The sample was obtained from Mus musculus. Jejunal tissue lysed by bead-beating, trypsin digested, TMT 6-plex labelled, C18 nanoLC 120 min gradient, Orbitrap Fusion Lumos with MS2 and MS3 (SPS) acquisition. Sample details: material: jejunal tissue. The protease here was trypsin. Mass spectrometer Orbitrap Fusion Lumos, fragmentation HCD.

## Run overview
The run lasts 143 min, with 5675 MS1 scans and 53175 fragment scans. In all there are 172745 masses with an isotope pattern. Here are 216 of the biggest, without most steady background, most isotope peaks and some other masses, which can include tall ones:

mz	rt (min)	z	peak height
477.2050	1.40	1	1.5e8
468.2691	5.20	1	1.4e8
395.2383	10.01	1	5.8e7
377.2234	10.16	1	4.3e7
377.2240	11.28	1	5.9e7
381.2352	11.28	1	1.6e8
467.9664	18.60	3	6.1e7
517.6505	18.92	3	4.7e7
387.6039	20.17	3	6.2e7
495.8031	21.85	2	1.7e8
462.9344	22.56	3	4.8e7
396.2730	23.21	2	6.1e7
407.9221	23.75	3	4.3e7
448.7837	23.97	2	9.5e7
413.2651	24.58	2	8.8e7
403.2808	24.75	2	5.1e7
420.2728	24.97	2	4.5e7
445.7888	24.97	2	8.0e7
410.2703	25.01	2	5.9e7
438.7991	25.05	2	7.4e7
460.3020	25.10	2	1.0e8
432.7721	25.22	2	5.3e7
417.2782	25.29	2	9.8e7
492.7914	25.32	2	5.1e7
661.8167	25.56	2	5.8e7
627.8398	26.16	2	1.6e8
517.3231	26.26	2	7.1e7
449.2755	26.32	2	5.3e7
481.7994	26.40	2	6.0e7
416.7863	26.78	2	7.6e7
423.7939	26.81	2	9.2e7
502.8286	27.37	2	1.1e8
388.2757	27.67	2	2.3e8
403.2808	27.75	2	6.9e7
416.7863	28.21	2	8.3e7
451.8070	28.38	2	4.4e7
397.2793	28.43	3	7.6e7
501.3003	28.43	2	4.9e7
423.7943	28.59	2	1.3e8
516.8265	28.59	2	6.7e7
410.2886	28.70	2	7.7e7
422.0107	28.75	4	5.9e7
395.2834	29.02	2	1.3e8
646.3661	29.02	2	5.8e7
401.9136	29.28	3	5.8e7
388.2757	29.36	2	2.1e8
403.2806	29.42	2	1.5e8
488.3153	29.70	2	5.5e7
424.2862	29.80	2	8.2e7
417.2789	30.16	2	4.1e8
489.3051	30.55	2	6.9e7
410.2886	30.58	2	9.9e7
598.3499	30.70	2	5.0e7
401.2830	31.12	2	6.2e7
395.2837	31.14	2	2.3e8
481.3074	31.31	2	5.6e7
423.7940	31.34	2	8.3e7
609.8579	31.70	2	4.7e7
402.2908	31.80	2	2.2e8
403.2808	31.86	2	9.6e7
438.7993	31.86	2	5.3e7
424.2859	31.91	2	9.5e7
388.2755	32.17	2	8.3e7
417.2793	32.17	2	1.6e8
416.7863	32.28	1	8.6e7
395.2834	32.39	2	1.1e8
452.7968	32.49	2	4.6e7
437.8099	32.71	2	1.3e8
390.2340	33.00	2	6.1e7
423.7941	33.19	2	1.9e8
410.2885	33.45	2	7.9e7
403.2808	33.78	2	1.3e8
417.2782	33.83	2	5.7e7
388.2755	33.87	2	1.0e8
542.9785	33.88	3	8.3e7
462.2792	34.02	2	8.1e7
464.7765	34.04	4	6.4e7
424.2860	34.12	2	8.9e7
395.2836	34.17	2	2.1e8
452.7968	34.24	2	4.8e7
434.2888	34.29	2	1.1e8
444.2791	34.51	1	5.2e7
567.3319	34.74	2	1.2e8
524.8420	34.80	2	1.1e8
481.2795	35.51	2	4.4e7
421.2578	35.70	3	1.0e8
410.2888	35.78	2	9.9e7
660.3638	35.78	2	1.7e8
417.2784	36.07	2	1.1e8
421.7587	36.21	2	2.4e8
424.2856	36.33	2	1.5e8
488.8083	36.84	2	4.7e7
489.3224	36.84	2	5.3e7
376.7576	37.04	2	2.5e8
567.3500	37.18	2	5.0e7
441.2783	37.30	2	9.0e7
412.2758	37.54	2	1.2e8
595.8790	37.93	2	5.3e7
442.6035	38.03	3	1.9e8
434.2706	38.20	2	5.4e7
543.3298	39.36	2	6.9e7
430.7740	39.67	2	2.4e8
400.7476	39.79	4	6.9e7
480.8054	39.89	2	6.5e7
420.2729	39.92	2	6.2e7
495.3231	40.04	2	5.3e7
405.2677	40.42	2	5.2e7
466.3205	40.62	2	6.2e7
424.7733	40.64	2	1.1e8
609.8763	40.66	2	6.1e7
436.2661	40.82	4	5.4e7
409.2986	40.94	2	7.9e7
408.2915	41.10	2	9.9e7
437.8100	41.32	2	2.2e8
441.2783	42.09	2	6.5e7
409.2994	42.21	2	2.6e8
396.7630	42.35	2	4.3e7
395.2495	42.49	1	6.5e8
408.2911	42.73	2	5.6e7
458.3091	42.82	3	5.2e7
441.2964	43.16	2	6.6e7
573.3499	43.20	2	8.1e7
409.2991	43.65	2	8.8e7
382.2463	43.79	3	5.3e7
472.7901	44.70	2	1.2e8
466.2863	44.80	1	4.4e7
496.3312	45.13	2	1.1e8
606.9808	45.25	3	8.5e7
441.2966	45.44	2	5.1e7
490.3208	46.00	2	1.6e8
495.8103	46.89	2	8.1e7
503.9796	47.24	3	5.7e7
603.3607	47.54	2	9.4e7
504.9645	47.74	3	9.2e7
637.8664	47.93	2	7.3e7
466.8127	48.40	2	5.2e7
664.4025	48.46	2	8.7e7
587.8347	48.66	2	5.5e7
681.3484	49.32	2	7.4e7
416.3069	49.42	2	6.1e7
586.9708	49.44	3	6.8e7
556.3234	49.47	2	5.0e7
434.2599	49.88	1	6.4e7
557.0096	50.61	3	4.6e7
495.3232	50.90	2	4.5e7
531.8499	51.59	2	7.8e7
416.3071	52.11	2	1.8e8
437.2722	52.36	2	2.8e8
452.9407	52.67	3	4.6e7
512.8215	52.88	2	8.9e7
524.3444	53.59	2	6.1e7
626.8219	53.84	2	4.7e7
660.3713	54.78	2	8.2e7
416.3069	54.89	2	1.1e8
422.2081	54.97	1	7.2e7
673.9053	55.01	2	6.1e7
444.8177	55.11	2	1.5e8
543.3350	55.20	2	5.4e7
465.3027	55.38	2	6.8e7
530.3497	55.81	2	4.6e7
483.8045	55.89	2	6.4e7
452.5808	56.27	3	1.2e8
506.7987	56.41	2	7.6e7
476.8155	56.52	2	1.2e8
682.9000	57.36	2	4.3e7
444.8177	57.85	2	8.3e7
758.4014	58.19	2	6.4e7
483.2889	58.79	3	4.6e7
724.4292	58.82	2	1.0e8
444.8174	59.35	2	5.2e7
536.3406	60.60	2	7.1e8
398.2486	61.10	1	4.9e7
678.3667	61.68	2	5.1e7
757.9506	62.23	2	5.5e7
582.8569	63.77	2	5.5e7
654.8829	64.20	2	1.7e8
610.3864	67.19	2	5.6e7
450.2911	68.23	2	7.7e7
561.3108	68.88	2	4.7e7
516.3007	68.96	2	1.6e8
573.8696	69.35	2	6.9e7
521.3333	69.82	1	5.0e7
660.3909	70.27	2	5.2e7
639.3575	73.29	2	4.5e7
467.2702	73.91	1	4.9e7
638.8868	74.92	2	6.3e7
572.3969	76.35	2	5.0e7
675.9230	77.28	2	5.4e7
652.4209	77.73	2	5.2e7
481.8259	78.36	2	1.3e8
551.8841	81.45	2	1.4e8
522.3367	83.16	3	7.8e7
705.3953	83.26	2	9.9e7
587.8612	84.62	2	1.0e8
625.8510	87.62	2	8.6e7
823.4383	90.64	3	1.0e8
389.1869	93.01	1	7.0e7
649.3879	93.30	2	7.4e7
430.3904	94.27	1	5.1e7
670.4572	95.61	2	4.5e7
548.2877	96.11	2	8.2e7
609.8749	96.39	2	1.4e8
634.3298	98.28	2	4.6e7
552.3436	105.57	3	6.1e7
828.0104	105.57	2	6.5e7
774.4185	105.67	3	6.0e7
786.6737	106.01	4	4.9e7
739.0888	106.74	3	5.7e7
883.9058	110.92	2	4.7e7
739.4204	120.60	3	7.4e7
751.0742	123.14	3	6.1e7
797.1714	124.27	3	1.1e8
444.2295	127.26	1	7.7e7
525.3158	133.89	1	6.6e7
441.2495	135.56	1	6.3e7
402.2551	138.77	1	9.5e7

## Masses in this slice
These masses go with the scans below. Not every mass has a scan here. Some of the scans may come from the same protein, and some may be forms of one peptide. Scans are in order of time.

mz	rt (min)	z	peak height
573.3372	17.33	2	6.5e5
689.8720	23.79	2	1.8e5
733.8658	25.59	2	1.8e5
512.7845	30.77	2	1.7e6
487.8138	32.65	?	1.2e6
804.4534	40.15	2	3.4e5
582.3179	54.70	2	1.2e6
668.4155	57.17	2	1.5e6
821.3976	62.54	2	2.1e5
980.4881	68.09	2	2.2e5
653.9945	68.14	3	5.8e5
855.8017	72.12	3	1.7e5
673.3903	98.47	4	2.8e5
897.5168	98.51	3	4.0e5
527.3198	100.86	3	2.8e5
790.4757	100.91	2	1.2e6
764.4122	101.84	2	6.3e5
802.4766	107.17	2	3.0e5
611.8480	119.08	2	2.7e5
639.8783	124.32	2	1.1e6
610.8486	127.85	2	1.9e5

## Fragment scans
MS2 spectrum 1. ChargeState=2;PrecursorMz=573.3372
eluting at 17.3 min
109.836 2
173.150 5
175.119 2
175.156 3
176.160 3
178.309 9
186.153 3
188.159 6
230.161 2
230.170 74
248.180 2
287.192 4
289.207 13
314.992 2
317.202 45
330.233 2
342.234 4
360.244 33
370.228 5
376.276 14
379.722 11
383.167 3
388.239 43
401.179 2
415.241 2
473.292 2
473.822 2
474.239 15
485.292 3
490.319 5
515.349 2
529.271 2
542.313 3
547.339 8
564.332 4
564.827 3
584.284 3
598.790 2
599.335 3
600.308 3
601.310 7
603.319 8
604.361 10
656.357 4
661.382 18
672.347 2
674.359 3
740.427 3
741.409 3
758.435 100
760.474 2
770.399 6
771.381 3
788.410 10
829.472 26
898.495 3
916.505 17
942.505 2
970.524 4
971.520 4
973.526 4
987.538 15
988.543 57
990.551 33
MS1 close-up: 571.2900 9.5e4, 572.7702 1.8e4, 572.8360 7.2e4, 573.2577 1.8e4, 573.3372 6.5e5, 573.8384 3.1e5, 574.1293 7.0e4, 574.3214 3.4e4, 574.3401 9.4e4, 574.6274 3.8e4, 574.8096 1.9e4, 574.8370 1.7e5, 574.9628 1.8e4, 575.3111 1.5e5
Labelled peaks: {"y1 +K(tmt)": 376.276, "y2 +N": 490.319, "y3 +G": 547.339, "y4 +G": 604.361, "y5 +G": 661.382, "y6 +P": 758.435, "y6++": 379.722, "y7 +A": 829.472, "y7++": 415.241, "b1 +(tmt)-S": 317.202, "b2 +A": 388.239, "b3 +P": 485.292, "b4 +G": 542.313, "b5 +G": 599.335, "b6 +G": 656.357, "b7 +N": 770.399, "y2-NH3": 473.292, "y6-NH3": 741.409, "b2-H2O": 370.228, "a1": 289.207, "a2": 360.244, "parent-H2O++": 564.332, "parent-NH3++": 564.827, "internal PGGGN": 383.167, "intact tag": 230.170}
Peptide call: (tmt)-SAPGGGNK(tmt) (confidence 99%)
Source protein: Nucleophosmin (Npm1, Q61937)

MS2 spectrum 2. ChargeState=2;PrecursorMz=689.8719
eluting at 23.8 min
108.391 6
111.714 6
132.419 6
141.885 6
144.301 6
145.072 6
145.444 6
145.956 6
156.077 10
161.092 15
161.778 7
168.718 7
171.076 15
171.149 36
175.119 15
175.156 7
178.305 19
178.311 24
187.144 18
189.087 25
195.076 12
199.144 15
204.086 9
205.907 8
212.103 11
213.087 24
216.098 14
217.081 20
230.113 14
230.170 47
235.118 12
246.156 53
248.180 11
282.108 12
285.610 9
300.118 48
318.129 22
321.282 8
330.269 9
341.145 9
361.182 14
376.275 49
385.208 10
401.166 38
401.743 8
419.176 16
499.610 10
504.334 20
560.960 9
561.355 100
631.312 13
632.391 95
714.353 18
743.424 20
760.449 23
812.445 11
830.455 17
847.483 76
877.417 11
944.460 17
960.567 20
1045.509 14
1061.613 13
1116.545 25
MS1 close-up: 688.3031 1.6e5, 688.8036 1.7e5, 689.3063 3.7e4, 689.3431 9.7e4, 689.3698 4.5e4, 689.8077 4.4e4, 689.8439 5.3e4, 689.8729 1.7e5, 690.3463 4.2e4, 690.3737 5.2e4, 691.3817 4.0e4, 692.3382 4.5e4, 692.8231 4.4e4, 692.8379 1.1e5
Labelled peaks: {"y1 +K(tmt)": 376.275, "y2 +Q": 504.334, "y3 +G": 561.355, "y4 +A": 632.391, "y5 +Q": 760.449, "y6 +S": 847.483, "y7 +L": 960.567, "y8 +T": 1061.613, "b2 +TS": 189.087, "b3 +E": 318.129, "b4 +T": 419.176, "y5-NH3": 743.424, "y6-NH3": 830.455, "b2-H2O": 171.076, "b3-H2O": 300.118, "b4-H2O": 401.166, "a2": 161.092, "internal SQ": 216.098, "internal SE": 217.081, "intact tag": 230.170}
Peptide call: TSETLSQAGQK(tmt) (confidence 99%)
Source protein: Tumor protein D52 (Tpd52, Q62393)

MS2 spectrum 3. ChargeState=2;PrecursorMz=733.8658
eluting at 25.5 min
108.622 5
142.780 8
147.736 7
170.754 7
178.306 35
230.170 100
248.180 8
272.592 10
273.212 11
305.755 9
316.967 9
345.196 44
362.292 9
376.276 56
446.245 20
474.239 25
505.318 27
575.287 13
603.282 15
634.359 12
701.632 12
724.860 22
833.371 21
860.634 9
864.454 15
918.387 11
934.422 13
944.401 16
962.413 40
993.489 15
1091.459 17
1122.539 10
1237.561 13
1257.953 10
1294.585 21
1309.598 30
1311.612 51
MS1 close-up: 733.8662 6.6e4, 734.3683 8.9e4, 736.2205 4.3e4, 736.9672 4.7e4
Labelled peaks: {"y1 +K(tmt)": 376.276, "y2 +E": 505.318, "y3 +E": 634.359, "y5 +ET": 864.454, "y6 +E": 993.489, "y7 +E": 1122.539, "b1 +(tmt)-D": 345.196, "b2 +E": 474.239, "b3 +E": 603.282, "b5 +ET": 833.371, "b6 +E": 962.413, "b7 +E": 1091.459, "b6-H2O": 944.401, "a2": 446.245, "a3": 575.287, "a6": 934.422, "parent-H2O++": 724.860, "intact tag": 230.170}
Peptide call: (tmt)-DEEETEEK(tmt) (confidence 99%)
Source protein: Nucleophosmin (Npm1, Q61937)

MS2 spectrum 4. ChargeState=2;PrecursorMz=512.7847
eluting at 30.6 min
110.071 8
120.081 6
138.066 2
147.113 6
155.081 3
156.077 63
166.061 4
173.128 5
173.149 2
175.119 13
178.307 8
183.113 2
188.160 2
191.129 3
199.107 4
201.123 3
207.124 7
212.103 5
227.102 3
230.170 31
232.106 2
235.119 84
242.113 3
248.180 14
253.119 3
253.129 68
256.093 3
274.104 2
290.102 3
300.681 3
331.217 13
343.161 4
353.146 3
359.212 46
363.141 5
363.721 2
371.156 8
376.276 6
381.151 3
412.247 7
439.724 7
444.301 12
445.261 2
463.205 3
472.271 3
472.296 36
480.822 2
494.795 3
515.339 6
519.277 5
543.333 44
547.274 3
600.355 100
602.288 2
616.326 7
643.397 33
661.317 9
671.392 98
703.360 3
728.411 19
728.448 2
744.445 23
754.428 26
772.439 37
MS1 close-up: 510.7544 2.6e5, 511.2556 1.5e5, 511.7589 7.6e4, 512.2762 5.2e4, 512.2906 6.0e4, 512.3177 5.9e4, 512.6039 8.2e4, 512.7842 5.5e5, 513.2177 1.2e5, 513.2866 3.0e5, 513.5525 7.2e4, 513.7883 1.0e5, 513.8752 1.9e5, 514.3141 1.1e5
Labelled peaks: {"y1 +H": 156.077, "y2 +P": 253.129, "b1 +(tmt)-E": 359.212, "b2 +I": 472.296, "b3 +A": 543.333, "b4 +G": 600.355, "b5 +A": 671.392, "b6 +T": 772.439, "y1-H2O": 138.066, "y2-H2O": 235.119, "b6-H2O": 754.428, "a1": 331.217, "a2": 444.301, "a3": 515.339, "a5": 643.397, "a6": 744.445, "internal TP": 199.107, "imm H": 110.071, "intact tag": 230.170}
Peptide call: (tmt)-EIAGATPH (confidence 99%)
Source protein: MICOS complex subunit Mic60 (Immt, Q8CAQ8)

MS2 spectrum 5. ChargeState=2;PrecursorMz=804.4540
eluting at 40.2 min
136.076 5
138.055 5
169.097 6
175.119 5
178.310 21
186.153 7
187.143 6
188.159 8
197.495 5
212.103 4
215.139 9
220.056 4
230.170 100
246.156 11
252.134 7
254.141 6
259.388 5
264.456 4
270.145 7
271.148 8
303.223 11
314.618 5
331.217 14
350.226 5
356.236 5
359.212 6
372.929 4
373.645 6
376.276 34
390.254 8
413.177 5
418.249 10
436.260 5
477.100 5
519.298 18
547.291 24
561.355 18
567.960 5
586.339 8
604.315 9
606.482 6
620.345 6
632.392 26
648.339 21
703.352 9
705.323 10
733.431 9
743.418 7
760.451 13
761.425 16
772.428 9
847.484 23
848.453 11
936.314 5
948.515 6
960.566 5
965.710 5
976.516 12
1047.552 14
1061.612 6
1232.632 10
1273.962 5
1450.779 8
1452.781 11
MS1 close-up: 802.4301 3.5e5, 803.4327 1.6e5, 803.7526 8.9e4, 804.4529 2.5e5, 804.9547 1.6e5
Against scan 2, this peptide measures about 229.16 Da heavier. Recurring here: that scan's y1, y3, y4, y5, y6, y7 and y8. Shifted by that mass: scan 2's b2 to 418.249, b3 to 547.291, b4 to 648.339.
Labelled peaks: {"y1 +K(tmt)": 376.276, "y3 +GQ": 561.355, "y4 +A": 632.392, "y5 +Q": 760.451, "y6 +S": 847.484, "y7 +L": 960.566, "y8 +T": 1061.612, "b1 +(tmt)-T": 331.217, "b2 +S": 418.249, "b3 +E": 547.291, "b4 +T": 648.339, "b5 +L": 761.425, "b6 +S": 848.453, "b7 +Q": 976.516, "b8 +A": 1047.552, "b10 +GQ": 1232.632, "b5-H2O": 743.418, "a1": 303.223, "a2": 390.254, "a3": 519.298, "a4": 620.345, "a5": 733.431, "a7": 948.515, "internal TL-CO": 187.143, "internal TL": 215.139, "intact tag": 230.170}
Peptide call: (tmt)-TSETLSQAGQK(tmt) (confidence 99%)
Source protein: Tumor protein D52 (Tpd52, Q62393)

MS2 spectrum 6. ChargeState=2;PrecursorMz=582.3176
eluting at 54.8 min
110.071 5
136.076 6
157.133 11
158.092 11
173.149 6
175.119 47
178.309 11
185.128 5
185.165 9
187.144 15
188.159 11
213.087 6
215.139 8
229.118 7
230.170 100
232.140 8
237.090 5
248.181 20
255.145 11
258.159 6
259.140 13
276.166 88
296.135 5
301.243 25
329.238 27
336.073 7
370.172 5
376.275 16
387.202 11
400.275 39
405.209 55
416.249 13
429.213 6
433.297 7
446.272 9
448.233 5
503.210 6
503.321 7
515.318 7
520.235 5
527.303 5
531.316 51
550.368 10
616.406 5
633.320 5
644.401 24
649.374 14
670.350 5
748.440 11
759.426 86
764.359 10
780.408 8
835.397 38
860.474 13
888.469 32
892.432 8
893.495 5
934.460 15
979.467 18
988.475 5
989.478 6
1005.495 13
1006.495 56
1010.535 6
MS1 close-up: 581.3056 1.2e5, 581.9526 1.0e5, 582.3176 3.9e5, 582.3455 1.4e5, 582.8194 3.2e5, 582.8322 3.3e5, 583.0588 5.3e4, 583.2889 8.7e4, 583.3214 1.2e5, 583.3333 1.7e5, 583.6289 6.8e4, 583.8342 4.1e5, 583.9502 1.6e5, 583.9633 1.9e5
Labelled peaks: {"y1 +R": 175.119, "y2 +T": 276.166, "y3 +E": 405.209, "y4 +D": 520.235, "y5 +I": 633.320, "y6 +M": 764.359, "y7 +A": 835.397, "b1 +(tmt)-V": 329.238, "b2 +A": 400.275, "b3 +M": 531.316, "b4 +I": 644.401, "b5 +D": 759.426, "b6 +E": 888.469, "y1-NH3": 158.092, "y2-NH3": 259.140, "y3-H2O": 387.202, "y4-NH3": 503.210, "a1": 301.243, "a3": 503.321, "a4": 616.406, "a6": 860.474, "internal ID": 229.118, "intact tag": 230.170}
Peptide call: (tmt)-VAMIDETR (confidence 99%)
Source protein: MICOS complex subunit Mic60 (Immt, Q8CAQ8)

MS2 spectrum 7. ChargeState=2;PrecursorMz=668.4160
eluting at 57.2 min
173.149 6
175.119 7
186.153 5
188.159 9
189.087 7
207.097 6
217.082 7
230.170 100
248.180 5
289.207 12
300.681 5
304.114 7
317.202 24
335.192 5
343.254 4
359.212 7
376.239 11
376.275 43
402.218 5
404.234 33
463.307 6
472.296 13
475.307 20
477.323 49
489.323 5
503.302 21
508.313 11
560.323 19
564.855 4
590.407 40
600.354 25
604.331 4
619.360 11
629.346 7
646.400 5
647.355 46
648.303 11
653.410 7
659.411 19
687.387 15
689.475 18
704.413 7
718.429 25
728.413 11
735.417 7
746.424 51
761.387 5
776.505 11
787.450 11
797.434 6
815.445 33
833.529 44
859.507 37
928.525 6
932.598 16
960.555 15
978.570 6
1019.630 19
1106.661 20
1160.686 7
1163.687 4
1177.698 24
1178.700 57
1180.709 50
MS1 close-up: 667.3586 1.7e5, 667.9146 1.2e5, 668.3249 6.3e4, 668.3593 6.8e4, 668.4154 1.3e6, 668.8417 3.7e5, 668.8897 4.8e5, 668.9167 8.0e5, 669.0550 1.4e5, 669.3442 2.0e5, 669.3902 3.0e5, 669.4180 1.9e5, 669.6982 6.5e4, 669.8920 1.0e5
Labelled peaks: {"y1 +K(tmt)": 376.275, "y2 +T": 477.323, "y3 +I": 590.407, "y4 +V": 689.475, "y5 +S": 776.505, "y6 +G": 833.529, "y7 +V": 932.598, "y8 +S": 1019.630, "b1 +(tmt)-S": 317.202, "b2 +S": 404.234, "b3 +V": 503.302, "b4 +G": 560.323, "b5 +S": 647.355, "b6 +V": 746.424, "b7 +I": 859.507, "b8 +T": 960.555, "b5-H2O": 629.346, "b6-H2O": 728.413, "a1": 289.207, "a2": 376.239, "a3": 475.307, "a5": 619.360, "a6": 718.429, "parent-H2O++": 659.411, "intact tag": 230.170}
Peptide call: (tmt)-SSVGSVITK(tmt) (confidence 99%)
Source protein: Tumor protein D52 (Tpd52, Q62393)

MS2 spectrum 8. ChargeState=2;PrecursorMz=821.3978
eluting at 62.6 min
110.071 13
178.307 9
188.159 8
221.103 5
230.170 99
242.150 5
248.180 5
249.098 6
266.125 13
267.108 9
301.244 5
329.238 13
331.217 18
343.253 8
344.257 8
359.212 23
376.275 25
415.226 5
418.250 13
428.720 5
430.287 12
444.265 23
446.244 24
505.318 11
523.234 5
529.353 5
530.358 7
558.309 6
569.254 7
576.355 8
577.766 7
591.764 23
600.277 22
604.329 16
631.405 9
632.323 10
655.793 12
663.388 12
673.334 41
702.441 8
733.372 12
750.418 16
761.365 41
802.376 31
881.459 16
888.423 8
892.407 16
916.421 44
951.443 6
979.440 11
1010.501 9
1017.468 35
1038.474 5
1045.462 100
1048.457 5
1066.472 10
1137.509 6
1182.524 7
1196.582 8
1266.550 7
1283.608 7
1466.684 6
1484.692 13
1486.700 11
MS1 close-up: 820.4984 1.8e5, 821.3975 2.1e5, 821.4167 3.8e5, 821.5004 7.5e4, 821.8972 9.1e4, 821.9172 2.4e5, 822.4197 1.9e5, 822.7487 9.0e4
Labelled peaks: {"b1 +(tmt)-V": 329.238, "b2 +D": 444.265, "b3 +N": 558.309, "b4 +D": 673.334, "b5 +E": 802.376, "b6 +N": 916.421, "b7 +E": 1045.462, "b8 +H": 1182.524, "b8++": 591.764, "b9++ +Q": 655.793, "y9-H2O": 1066.472, "a1": 301.244, "a6": 888.423, "a7": 1017.468, "imm H": 110.071, "intact tag": 230.170}
Peptide call: (tmt)-VDNDENEHQLSL (confidence 99%)
Source protein: Nucleophosmin (Npm1, Q61937)

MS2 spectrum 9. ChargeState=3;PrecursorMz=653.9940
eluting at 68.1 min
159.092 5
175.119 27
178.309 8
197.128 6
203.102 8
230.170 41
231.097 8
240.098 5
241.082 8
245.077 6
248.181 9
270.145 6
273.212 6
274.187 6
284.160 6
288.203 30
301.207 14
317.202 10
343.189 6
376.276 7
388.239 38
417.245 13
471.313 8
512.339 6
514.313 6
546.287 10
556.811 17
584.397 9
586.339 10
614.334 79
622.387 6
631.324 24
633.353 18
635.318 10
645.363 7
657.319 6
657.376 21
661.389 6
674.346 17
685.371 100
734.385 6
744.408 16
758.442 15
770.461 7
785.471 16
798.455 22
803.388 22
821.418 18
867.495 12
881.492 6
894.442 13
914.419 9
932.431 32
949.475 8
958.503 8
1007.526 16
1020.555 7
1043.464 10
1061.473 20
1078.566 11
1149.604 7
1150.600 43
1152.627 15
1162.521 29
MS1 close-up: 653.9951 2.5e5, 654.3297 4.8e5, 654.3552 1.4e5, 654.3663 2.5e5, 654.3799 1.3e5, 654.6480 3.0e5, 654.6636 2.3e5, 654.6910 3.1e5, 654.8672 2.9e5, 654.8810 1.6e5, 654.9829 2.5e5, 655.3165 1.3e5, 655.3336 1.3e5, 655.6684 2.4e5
Labelled peaks: {"y1 +R": 175.119, "y2 +L": 288.203, "y3 +E": 417.245, "y4 +E": 546.287, "y5 +Q": 674.346, "y6 +E": 803.388, "y7 +E": 932.431, "y8 +E": 1061.473, "y9 +T": 1162.521, "b1 +(tmt)-S": 317.202, "b2 +A": 388.239, "b4 +PE": 614.334, "b5 +A": 685.371, "b6 +L": 798.455, "y5-NH3": 657.319, "y7-H2O": 914.419, "y8-H2O": 1043.464, "b7-H2O": 881.492, "a4": 586.339, "a5": 657.376, "a6": 770.461, "internal TE-CO": 203.102, "internal TE": 231.097, "intact tag": 230.170}
Peptide call: (tmt)-SAPEALTEEEQEELR (confidence 99%)
Source protein: Tumor protein D52 (Tpd52, Q62393)

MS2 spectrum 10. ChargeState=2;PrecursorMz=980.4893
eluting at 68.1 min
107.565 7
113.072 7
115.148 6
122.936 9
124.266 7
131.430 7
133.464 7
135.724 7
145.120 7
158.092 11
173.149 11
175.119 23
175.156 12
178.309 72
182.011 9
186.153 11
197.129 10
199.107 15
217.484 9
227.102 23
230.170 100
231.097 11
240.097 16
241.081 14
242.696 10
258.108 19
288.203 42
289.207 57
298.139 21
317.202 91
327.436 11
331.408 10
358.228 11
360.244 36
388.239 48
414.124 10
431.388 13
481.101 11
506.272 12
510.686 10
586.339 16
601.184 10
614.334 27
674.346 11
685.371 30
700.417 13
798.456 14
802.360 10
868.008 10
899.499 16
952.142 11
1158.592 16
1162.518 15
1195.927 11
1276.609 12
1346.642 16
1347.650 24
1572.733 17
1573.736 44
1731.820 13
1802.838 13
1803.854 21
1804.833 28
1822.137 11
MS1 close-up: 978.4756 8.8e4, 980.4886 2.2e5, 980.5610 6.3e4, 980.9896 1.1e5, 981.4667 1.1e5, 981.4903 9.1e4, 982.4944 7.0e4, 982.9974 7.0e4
The same neutral mass as scan 9, in a different charge state and at about the same time. Recurring here: that scan's b2, b4, b5, b6, y1, y2, y5 and y9.
Labelled peaks: {"y1 +R": 175.119, "y2 +L": 288.203, "y5 +QEE": 674.346, "y9": 1162.518, "y11 +AL": 1346.642, "y13 +PE": 1572.733, "b1 +(tmt)-S": 317.202, "b2 +A": 388.239, "b4 +PE": 614.334, "b5 +A": 685.371, "b6 +L": 798.456, "b7 +T": 899.499, "y1-NH3": 158.092, "a1": 289.207, "a2": 360.244, "a4": 586.339, "internal APE": 298.139, "intact tag": 230.170, "y11 M+1": 1347.650}
Peptide call: (tmt)-SAPEALTEEEQEELR (confidence 99%)
Source protein: Tumor protein D52 (Tpd52, Q62393)

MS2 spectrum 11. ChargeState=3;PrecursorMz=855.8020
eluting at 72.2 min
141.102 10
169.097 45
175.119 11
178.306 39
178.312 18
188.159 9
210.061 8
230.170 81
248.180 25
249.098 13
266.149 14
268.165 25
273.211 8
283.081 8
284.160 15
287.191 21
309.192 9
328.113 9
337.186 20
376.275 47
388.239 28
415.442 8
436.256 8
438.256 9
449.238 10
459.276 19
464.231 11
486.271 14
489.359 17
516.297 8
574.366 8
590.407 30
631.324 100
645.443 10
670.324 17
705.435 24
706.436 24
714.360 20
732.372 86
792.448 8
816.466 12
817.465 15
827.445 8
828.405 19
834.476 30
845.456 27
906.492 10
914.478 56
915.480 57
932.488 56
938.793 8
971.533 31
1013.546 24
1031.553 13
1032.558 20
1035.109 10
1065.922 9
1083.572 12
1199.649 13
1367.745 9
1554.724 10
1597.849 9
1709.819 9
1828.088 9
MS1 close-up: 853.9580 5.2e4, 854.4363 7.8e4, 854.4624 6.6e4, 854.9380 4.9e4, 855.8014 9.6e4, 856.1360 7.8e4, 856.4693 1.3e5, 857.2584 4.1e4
Labelled peaks: {"y1 +K(tmt)": 376.275, "y2 +I": 489.359, "y3 +T": 590.407, "y4 +D": 705.435, "y5 +E": 834.476, "y6 +H": 971.533, "y6++": 486.271, "y13++": 817.465, "b2 +(tmt)-SA": 388.239, "b3 +A": 459.276, "b4 +G": 516.297, "b5 +D": 631.324, "b6 +T": 732.372, "b7 +L": 845.456, "b8 +S": 932.488, "b9 +V": 1031.553, "b11 +PA": 1199.649, "b13 +PA": 1367.745, "y3-NH3++": 287.191, "y5-H2O": 816.466, "b6-H2O": 714.360, "b7-H2O": 827.445, "b8-H2O": 914.478, "b9-H2O": 1013.546, "internal PA-CO": 141.102, "internal PA": 169.097, "internal PAP": 266.149, "internal VPA": 268.165, "internal SVP": 284.160, "internal PAPA": 337.186, "internal PAPAV": 436.256, "intact tag": 230.170, "b8-H2O M+1": 915.480}
Peptide call: (tmt)-SAAGDTLSVPAPAVQHEDTIK(tmt) (confidence 99%)
Source protein: MICOS complex subunit Mic60 (Immt, Q8CAQ8)

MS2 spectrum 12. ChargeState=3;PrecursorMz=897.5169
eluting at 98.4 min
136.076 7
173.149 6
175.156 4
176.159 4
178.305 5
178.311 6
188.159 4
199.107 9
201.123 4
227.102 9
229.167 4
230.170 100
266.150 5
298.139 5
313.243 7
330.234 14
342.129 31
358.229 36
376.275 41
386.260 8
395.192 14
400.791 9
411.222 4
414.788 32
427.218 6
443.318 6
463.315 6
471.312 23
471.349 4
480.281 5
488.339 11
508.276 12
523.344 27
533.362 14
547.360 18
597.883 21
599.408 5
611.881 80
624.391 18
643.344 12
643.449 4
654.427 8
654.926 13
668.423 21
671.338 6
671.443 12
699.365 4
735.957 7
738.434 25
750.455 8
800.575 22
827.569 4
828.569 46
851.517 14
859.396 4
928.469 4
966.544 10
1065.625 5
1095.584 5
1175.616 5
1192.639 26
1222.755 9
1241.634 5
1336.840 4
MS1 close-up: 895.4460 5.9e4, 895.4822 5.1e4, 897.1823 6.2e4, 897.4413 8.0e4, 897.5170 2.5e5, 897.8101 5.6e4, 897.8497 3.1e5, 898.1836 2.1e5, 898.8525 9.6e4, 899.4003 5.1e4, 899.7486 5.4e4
Labelled peaks: {"y1 +K(tmt)": 376.275, "y2 +F": 523.344, "y3 +T": 624.391, "y4 +N": 738.434, "y5 +I": 851.517, "y6 +D": 966.544, "y7 +E": 1095.584, "y8 +P": 1192.639, "b1 +(tmt)-Q": 358.229, "b2 +L": 471.312, "b3 +K(tmt)": 828.569, "b3++": 414.788, "b4++ +P": 463.315, "b6++ +PA": 547.360, "b7 +E": 1222.755, "b7++": 611.881, "b8++ +L": 668.423, "y8-NH3": 1175.616, "a1": 330.234, "a2": 443.318, "a3": 800.575, "internal PE-CO": 199.107, "internal PE": 227.102, "internal PPA": 266.150, "internal PAE": 298.139, "internal PED": 342.129, "internal PPAE": 395.192, "internal PAEL": 411.222, "internal LK(tmt)": 471.349, "internal PPAEL": 508.276, "internal PPAELY": 671.338, "imm Y": 136.076, "intact tag": 230.170}
Peptide call: (tmt)-QLK(tmt)PPAELYPEDINTFK(tmt) (confidence 99%)
Source protein: MICOS complex subunit Mic60 (Immt, Q8CAQ8)

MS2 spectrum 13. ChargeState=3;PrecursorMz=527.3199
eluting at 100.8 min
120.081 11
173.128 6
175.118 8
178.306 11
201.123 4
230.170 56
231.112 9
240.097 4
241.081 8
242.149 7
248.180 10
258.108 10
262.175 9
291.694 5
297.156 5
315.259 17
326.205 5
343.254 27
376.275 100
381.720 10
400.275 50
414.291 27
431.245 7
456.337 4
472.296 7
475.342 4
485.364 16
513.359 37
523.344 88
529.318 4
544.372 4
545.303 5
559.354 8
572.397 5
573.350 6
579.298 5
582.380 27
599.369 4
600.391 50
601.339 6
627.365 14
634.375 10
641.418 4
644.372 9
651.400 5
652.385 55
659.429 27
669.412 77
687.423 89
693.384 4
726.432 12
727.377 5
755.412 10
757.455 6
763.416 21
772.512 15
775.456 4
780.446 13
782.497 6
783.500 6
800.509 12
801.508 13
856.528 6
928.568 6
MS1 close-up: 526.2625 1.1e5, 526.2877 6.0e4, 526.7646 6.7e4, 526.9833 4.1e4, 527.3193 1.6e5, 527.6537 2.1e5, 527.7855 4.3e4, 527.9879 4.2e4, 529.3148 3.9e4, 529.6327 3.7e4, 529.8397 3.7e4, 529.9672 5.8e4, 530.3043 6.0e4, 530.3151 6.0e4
Labelled peaks: {"y1 +K(tmt)": 376.275, "y2 +F": 523.344, "y2++": 262.175, "y3 +E": 652.385, "y4 +Q": 780.446, "b1 +(tmt)-L": 343.254, "b2 +G": 400.275, "b3 +I": 513.359, "b4 +S": 600.391, "b5 +S": 687.423, "b6 +L": 800.509, "b7 +Q": 928.568, "y3-H2O": 634.375, "y4-NH3": 763.416, "y4-H2O++": 381.720, "b4-H2O": 582.380, "b5-H2O": 669.412, "b6-H2O": 782.497, "a1": 315.259, "a3": 485.364, "a4": 572.397, "a5": 659.429, "a6": 772.512, "internal IS-CO": 173.128, "internal IS": 201.123, "internal QE-H2O": 240.097, "internal LQ": 242.149, "internal QE": 258.108, "imm F": 120.081, "intact tag": 230.170}
Peptide call: (tmt)-LGISSLQEFK(tmt) (confidence 99%)
Source protein: Tumor protein D52 (Tpd52, Q62393)

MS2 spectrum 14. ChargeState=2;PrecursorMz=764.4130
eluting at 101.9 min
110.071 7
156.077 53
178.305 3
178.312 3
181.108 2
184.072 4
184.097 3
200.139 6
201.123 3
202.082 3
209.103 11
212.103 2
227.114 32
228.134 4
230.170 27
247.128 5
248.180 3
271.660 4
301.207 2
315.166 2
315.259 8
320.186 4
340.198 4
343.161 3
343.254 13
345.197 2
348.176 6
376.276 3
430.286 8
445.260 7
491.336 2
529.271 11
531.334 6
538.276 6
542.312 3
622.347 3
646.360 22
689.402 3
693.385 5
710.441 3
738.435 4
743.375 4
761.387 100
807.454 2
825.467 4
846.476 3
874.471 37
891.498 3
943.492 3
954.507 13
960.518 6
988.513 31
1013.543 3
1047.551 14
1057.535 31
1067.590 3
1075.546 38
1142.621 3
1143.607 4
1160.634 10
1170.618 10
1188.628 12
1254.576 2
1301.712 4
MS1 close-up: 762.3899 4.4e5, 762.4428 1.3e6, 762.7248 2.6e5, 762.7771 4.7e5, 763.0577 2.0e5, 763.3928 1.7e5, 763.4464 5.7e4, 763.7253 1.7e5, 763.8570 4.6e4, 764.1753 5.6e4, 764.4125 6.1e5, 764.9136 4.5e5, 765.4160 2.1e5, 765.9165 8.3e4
Labelled peaks: {"y1 +H": 156.077, "y2 +A": 227.114, "y3 +I": 340.198, "b1 +(tmt)-L": 343.254, "b2 +S": 430.286, "b3 +T": 531.334, "b4 +D": 646.360, "b5 +D": 761.387, "b6 +L": 874.471, "b7 +N": 988.513, "b8 +S": 1075.546, "b9 +L": 1188.628, "b10 +I": 1301.712, "y2-H2O": 209.103, "b5-H2O": 743.375, "b8-H2O": 1057.535, "b9-H2O": 1170.618, "a1": 315.259, "a6": 846.476, "a7": 960.518, "a8": 1047.551, "a9": 1160.634, "internal NS-H2O": 184.072, "internal LN-CO": 200.139, "internal SL": 201.123, "internal NS": 202.082, "internal LN": 228.134, "internal LNS": 315.166, "internal DLN": 343.161, "imm H": 110.071, "intact tag": 230.170}
Peptide call: (tmt)-LSTDDLNSLIAH (confidence 99%)
Source protein: MICOS complex subunit Mic60 (Immt, Q8CAQ8)

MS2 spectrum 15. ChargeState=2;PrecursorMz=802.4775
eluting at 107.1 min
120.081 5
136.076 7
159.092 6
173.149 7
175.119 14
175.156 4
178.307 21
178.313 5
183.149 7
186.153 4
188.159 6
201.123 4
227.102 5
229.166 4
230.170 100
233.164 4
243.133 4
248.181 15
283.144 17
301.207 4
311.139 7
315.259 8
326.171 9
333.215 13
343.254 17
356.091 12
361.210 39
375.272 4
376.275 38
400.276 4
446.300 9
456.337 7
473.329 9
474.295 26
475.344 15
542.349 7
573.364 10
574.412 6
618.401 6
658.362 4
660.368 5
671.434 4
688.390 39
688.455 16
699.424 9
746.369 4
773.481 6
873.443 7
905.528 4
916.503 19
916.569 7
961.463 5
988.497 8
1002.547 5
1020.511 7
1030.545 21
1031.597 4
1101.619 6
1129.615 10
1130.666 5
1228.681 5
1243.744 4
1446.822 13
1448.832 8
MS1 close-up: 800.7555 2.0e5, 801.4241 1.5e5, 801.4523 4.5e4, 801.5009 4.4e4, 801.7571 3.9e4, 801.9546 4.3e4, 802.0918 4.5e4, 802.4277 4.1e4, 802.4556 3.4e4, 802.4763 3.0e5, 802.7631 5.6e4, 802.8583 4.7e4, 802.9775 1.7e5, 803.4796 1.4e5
Labelled peaks: {"y1 +K(tmt)": 376.275, "y2 +V": 475.344, "y3 +V": 574.412, "y4 +N": 688.455, "y6 +LD": 916.569, "y7 +D": 1031.597, "y8 +V": 1130.666, "y9 +I": 1243.744, "b1 +(tmt)-M": 361.210, "b2 +I": 474.295, "b3 +V": 573.364, "b4 +D": 688.390, "b6 +LD": 916.503, "b7 +N": 1030.545, "b8 +V": 1129.615, "b9 +V": 1228.681, "y4-NH3": 671.434, "a1": 333.215, "a2": 446.300, "a7": 1002.547, "a8": 1101.619, "intact tag": 230.170}
Peptide call: (tmt)-MIVDLDNVVK(tmt) (confidence 99%)
Source protein: MICOS complex subunit Mic60 (Immt, Q8CAQ8)

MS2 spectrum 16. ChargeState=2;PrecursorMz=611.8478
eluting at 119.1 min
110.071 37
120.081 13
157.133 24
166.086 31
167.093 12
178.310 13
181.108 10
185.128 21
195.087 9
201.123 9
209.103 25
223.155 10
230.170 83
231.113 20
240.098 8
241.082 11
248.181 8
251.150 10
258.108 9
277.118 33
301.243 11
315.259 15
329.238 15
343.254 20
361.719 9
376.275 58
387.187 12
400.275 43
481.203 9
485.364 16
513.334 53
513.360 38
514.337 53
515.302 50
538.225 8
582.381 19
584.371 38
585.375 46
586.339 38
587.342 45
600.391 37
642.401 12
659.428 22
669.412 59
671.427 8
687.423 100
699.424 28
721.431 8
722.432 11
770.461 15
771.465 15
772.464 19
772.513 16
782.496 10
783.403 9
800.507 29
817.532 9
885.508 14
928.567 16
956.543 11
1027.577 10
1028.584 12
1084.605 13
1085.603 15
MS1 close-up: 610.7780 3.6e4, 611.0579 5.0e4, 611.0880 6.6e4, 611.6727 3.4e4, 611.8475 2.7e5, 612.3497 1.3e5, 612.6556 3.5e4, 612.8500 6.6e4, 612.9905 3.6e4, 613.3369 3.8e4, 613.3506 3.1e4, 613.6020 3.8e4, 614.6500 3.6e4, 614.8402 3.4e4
Relative to scan 13, the neutral mass is about 357.26 Da lighter. Recurring here: that scan's b1, b2, b3, b4, b5, b6 and b7. Moved by the same mass: that scan's y2 to 166.086 (y1 here).
Labelled peaks: {"y1 +F": 166.086, "b1 +(tmt)-L": 343.254, "b2 +G": 400.275, "b3 +I": 513.360, "b4 +S": 600.391, "b5 +S": 687.423, "b6 +L": 800.507, "b7 +Q": 928.567, "y2-H2O": 277.118, "b4-H2O": 582.381, "b5-H2O": 669.412, "b6-H2O": 782.496, "a1": 315.259, "a3": 485.364, "a5": 659.428, "a6": 772.513, "imm F": 120.081, "intact tag": 230.170}
Peptide call: (tmt)-LGISSLQEF (confidence 99%)
Source protein: Tumor protein D52 (Tpd52, Q62393)

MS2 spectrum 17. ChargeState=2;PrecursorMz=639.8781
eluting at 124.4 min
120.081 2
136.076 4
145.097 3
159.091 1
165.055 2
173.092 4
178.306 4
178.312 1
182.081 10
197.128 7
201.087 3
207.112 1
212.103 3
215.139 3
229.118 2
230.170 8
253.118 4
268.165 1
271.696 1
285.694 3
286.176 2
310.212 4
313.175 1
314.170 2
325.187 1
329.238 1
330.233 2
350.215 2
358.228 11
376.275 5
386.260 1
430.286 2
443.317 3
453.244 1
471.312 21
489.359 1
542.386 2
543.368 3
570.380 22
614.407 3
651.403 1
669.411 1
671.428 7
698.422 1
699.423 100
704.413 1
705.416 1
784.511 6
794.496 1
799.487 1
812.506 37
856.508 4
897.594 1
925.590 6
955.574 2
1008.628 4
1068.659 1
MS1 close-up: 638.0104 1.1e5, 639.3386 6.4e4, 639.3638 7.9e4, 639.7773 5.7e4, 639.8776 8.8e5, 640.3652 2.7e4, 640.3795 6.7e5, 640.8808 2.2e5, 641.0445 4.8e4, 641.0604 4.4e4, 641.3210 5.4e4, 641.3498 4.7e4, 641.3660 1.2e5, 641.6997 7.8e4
Labelled peaks: {"y1 +Y": 182.081, "y2 +A": 253.118, "b1 +(tmt)-Q": 358.228, "b2 +I": 471.312, "b3 +V": 570.380, "b4 +E": 699.423, "b5 +I": 812.506, "b6 +L": 925.590, "b5-H2O": 794.496, "b7-H2O": 1008.628, "a1": 330.233, "a2": 443.317, "a3": 542.386, "a4": 671.428, "a5": 784.511, "a6": 897.594, "internal TA-CO": 145.097, "internal TA": 173.092, "internal LT-H2O": 197.128, "internal LT": 215.139, "internal VE": 229.118, "internal LTA-H2O": 268.165, "internal LTA": 286.176, "imm Y": 136.076, "intact tag": 230.170}
Peptide call: (tmt)-QIVEILTAY (confidence 99%)
Source protein: MICOS complex subunit Mic60 (Immt, Q8CAQ8)

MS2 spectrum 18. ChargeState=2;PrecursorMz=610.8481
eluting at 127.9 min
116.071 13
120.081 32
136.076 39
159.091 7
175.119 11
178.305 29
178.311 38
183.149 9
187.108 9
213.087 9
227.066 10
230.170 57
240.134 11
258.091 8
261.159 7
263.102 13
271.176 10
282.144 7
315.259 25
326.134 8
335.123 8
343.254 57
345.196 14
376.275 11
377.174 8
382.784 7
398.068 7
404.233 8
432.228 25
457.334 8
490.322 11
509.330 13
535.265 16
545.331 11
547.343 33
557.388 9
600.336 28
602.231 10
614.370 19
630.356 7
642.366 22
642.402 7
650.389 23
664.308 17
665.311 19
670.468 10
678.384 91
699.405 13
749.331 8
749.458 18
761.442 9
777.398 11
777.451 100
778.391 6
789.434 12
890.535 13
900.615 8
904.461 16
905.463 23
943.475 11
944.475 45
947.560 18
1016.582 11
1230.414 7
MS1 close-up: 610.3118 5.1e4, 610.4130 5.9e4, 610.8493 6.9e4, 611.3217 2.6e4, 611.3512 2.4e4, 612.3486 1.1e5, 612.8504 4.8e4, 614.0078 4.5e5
Labelled peaks: {"y1 +P": 116.071, "y2 +A": 187.108, "b1 +(tmt)-L": 343.254, "b2 +F": 490.322, "b3 +G": 547.343, "b4 +M": 678.384, "b5 +V": 777.451, "b6 +L": 890.535, "b7 +G": 947.560, "b8-H2O": 1016.582, "a1": 315.259, "a4": 650.389, "a5": 749.458, "imm F": 120.081, "intact tag": 230.170}
Peptide call: (tmt)-LFGMVLGSAP (confidence 99%)
Source protein: MICOS complex subunit Mic60 (Immt, Q8CAQ8)

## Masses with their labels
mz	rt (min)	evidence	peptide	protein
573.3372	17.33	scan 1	(tmt)-SAPGGGNK(tmt)	Npm1
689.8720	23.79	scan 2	TSETLSQAGQK(tmt)	Tpd52
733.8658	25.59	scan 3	(tmt)-DEEETEEK(tmt)	Npm1
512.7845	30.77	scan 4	(tmt)-EIAGATPH	Immt
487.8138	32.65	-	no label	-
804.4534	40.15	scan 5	(tmt)-TSETLSQAGQK(tmt)	Tpd52
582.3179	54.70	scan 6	(tmt)-VAMIDETR	Immt
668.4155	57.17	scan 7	(tmt)-SSVGSVITK(tmt)	Tpd52
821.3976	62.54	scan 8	(tmt)-VDNDENEHQLSL	Npm1
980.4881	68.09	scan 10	(tmt)-SAPEALTEEEQEELR	Tpd52
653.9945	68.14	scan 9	(tmt)-SAPEALTEEEQEELR	Tpd52
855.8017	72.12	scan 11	(tmt)-SAAGDTLSVPAPAVQHEDTIK(tmt)	Immt
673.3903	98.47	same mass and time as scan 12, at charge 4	(tmt)-QLK(tmt)PPAELYPEDINTFK(tmt)	Immt
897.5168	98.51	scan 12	(tmt)-QLK(tmt)PPAELYPEDINTFK(tmt)	Immt
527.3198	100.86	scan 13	(tmt)-LGISSLQEFK(tmt)	Tpd52
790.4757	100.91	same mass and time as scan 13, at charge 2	(tmt)-LGISSLQEFK(tmt)	Tpd52
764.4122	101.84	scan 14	(tmt)-LSTDDLNSLIAH	Immt
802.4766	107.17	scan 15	(tmt)-MIVDLDNVVK(tmt)	Immt
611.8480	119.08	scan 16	(tmt)-LGISSLQEF	Tpd52
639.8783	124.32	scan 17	(tmt)-QIVEILTAY	Immt
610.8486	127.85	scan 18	(tmt)-LFGMVLGSAP	Immt

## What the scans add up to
- Scans 1, 3 and 8: 3 peptides of Nucleophosmin (Npm1, Q61937). These scans cover residues 33-44, 143-150 and 181-188 of its 292 residues.
- Scans 2, 5, 7, 9, 10, 13 and 16: 5 peptides of Tumor protein D52 (Tpd52, Q62393). These scans cover residues 65-79, 110-119, 138-148 and 154-162 of its 224 residues.
- Scans 4, 6, 11, 12, 14, 15, 17 and 18: 8 peptides of MICOS complex subunit Mic60 (Immt, Q8CAQ8). These scans cover residues 85-94, 149-169, 315-322, 333-342, 395-406, 644-651, 672-688 and 735-743 of its 757 residues.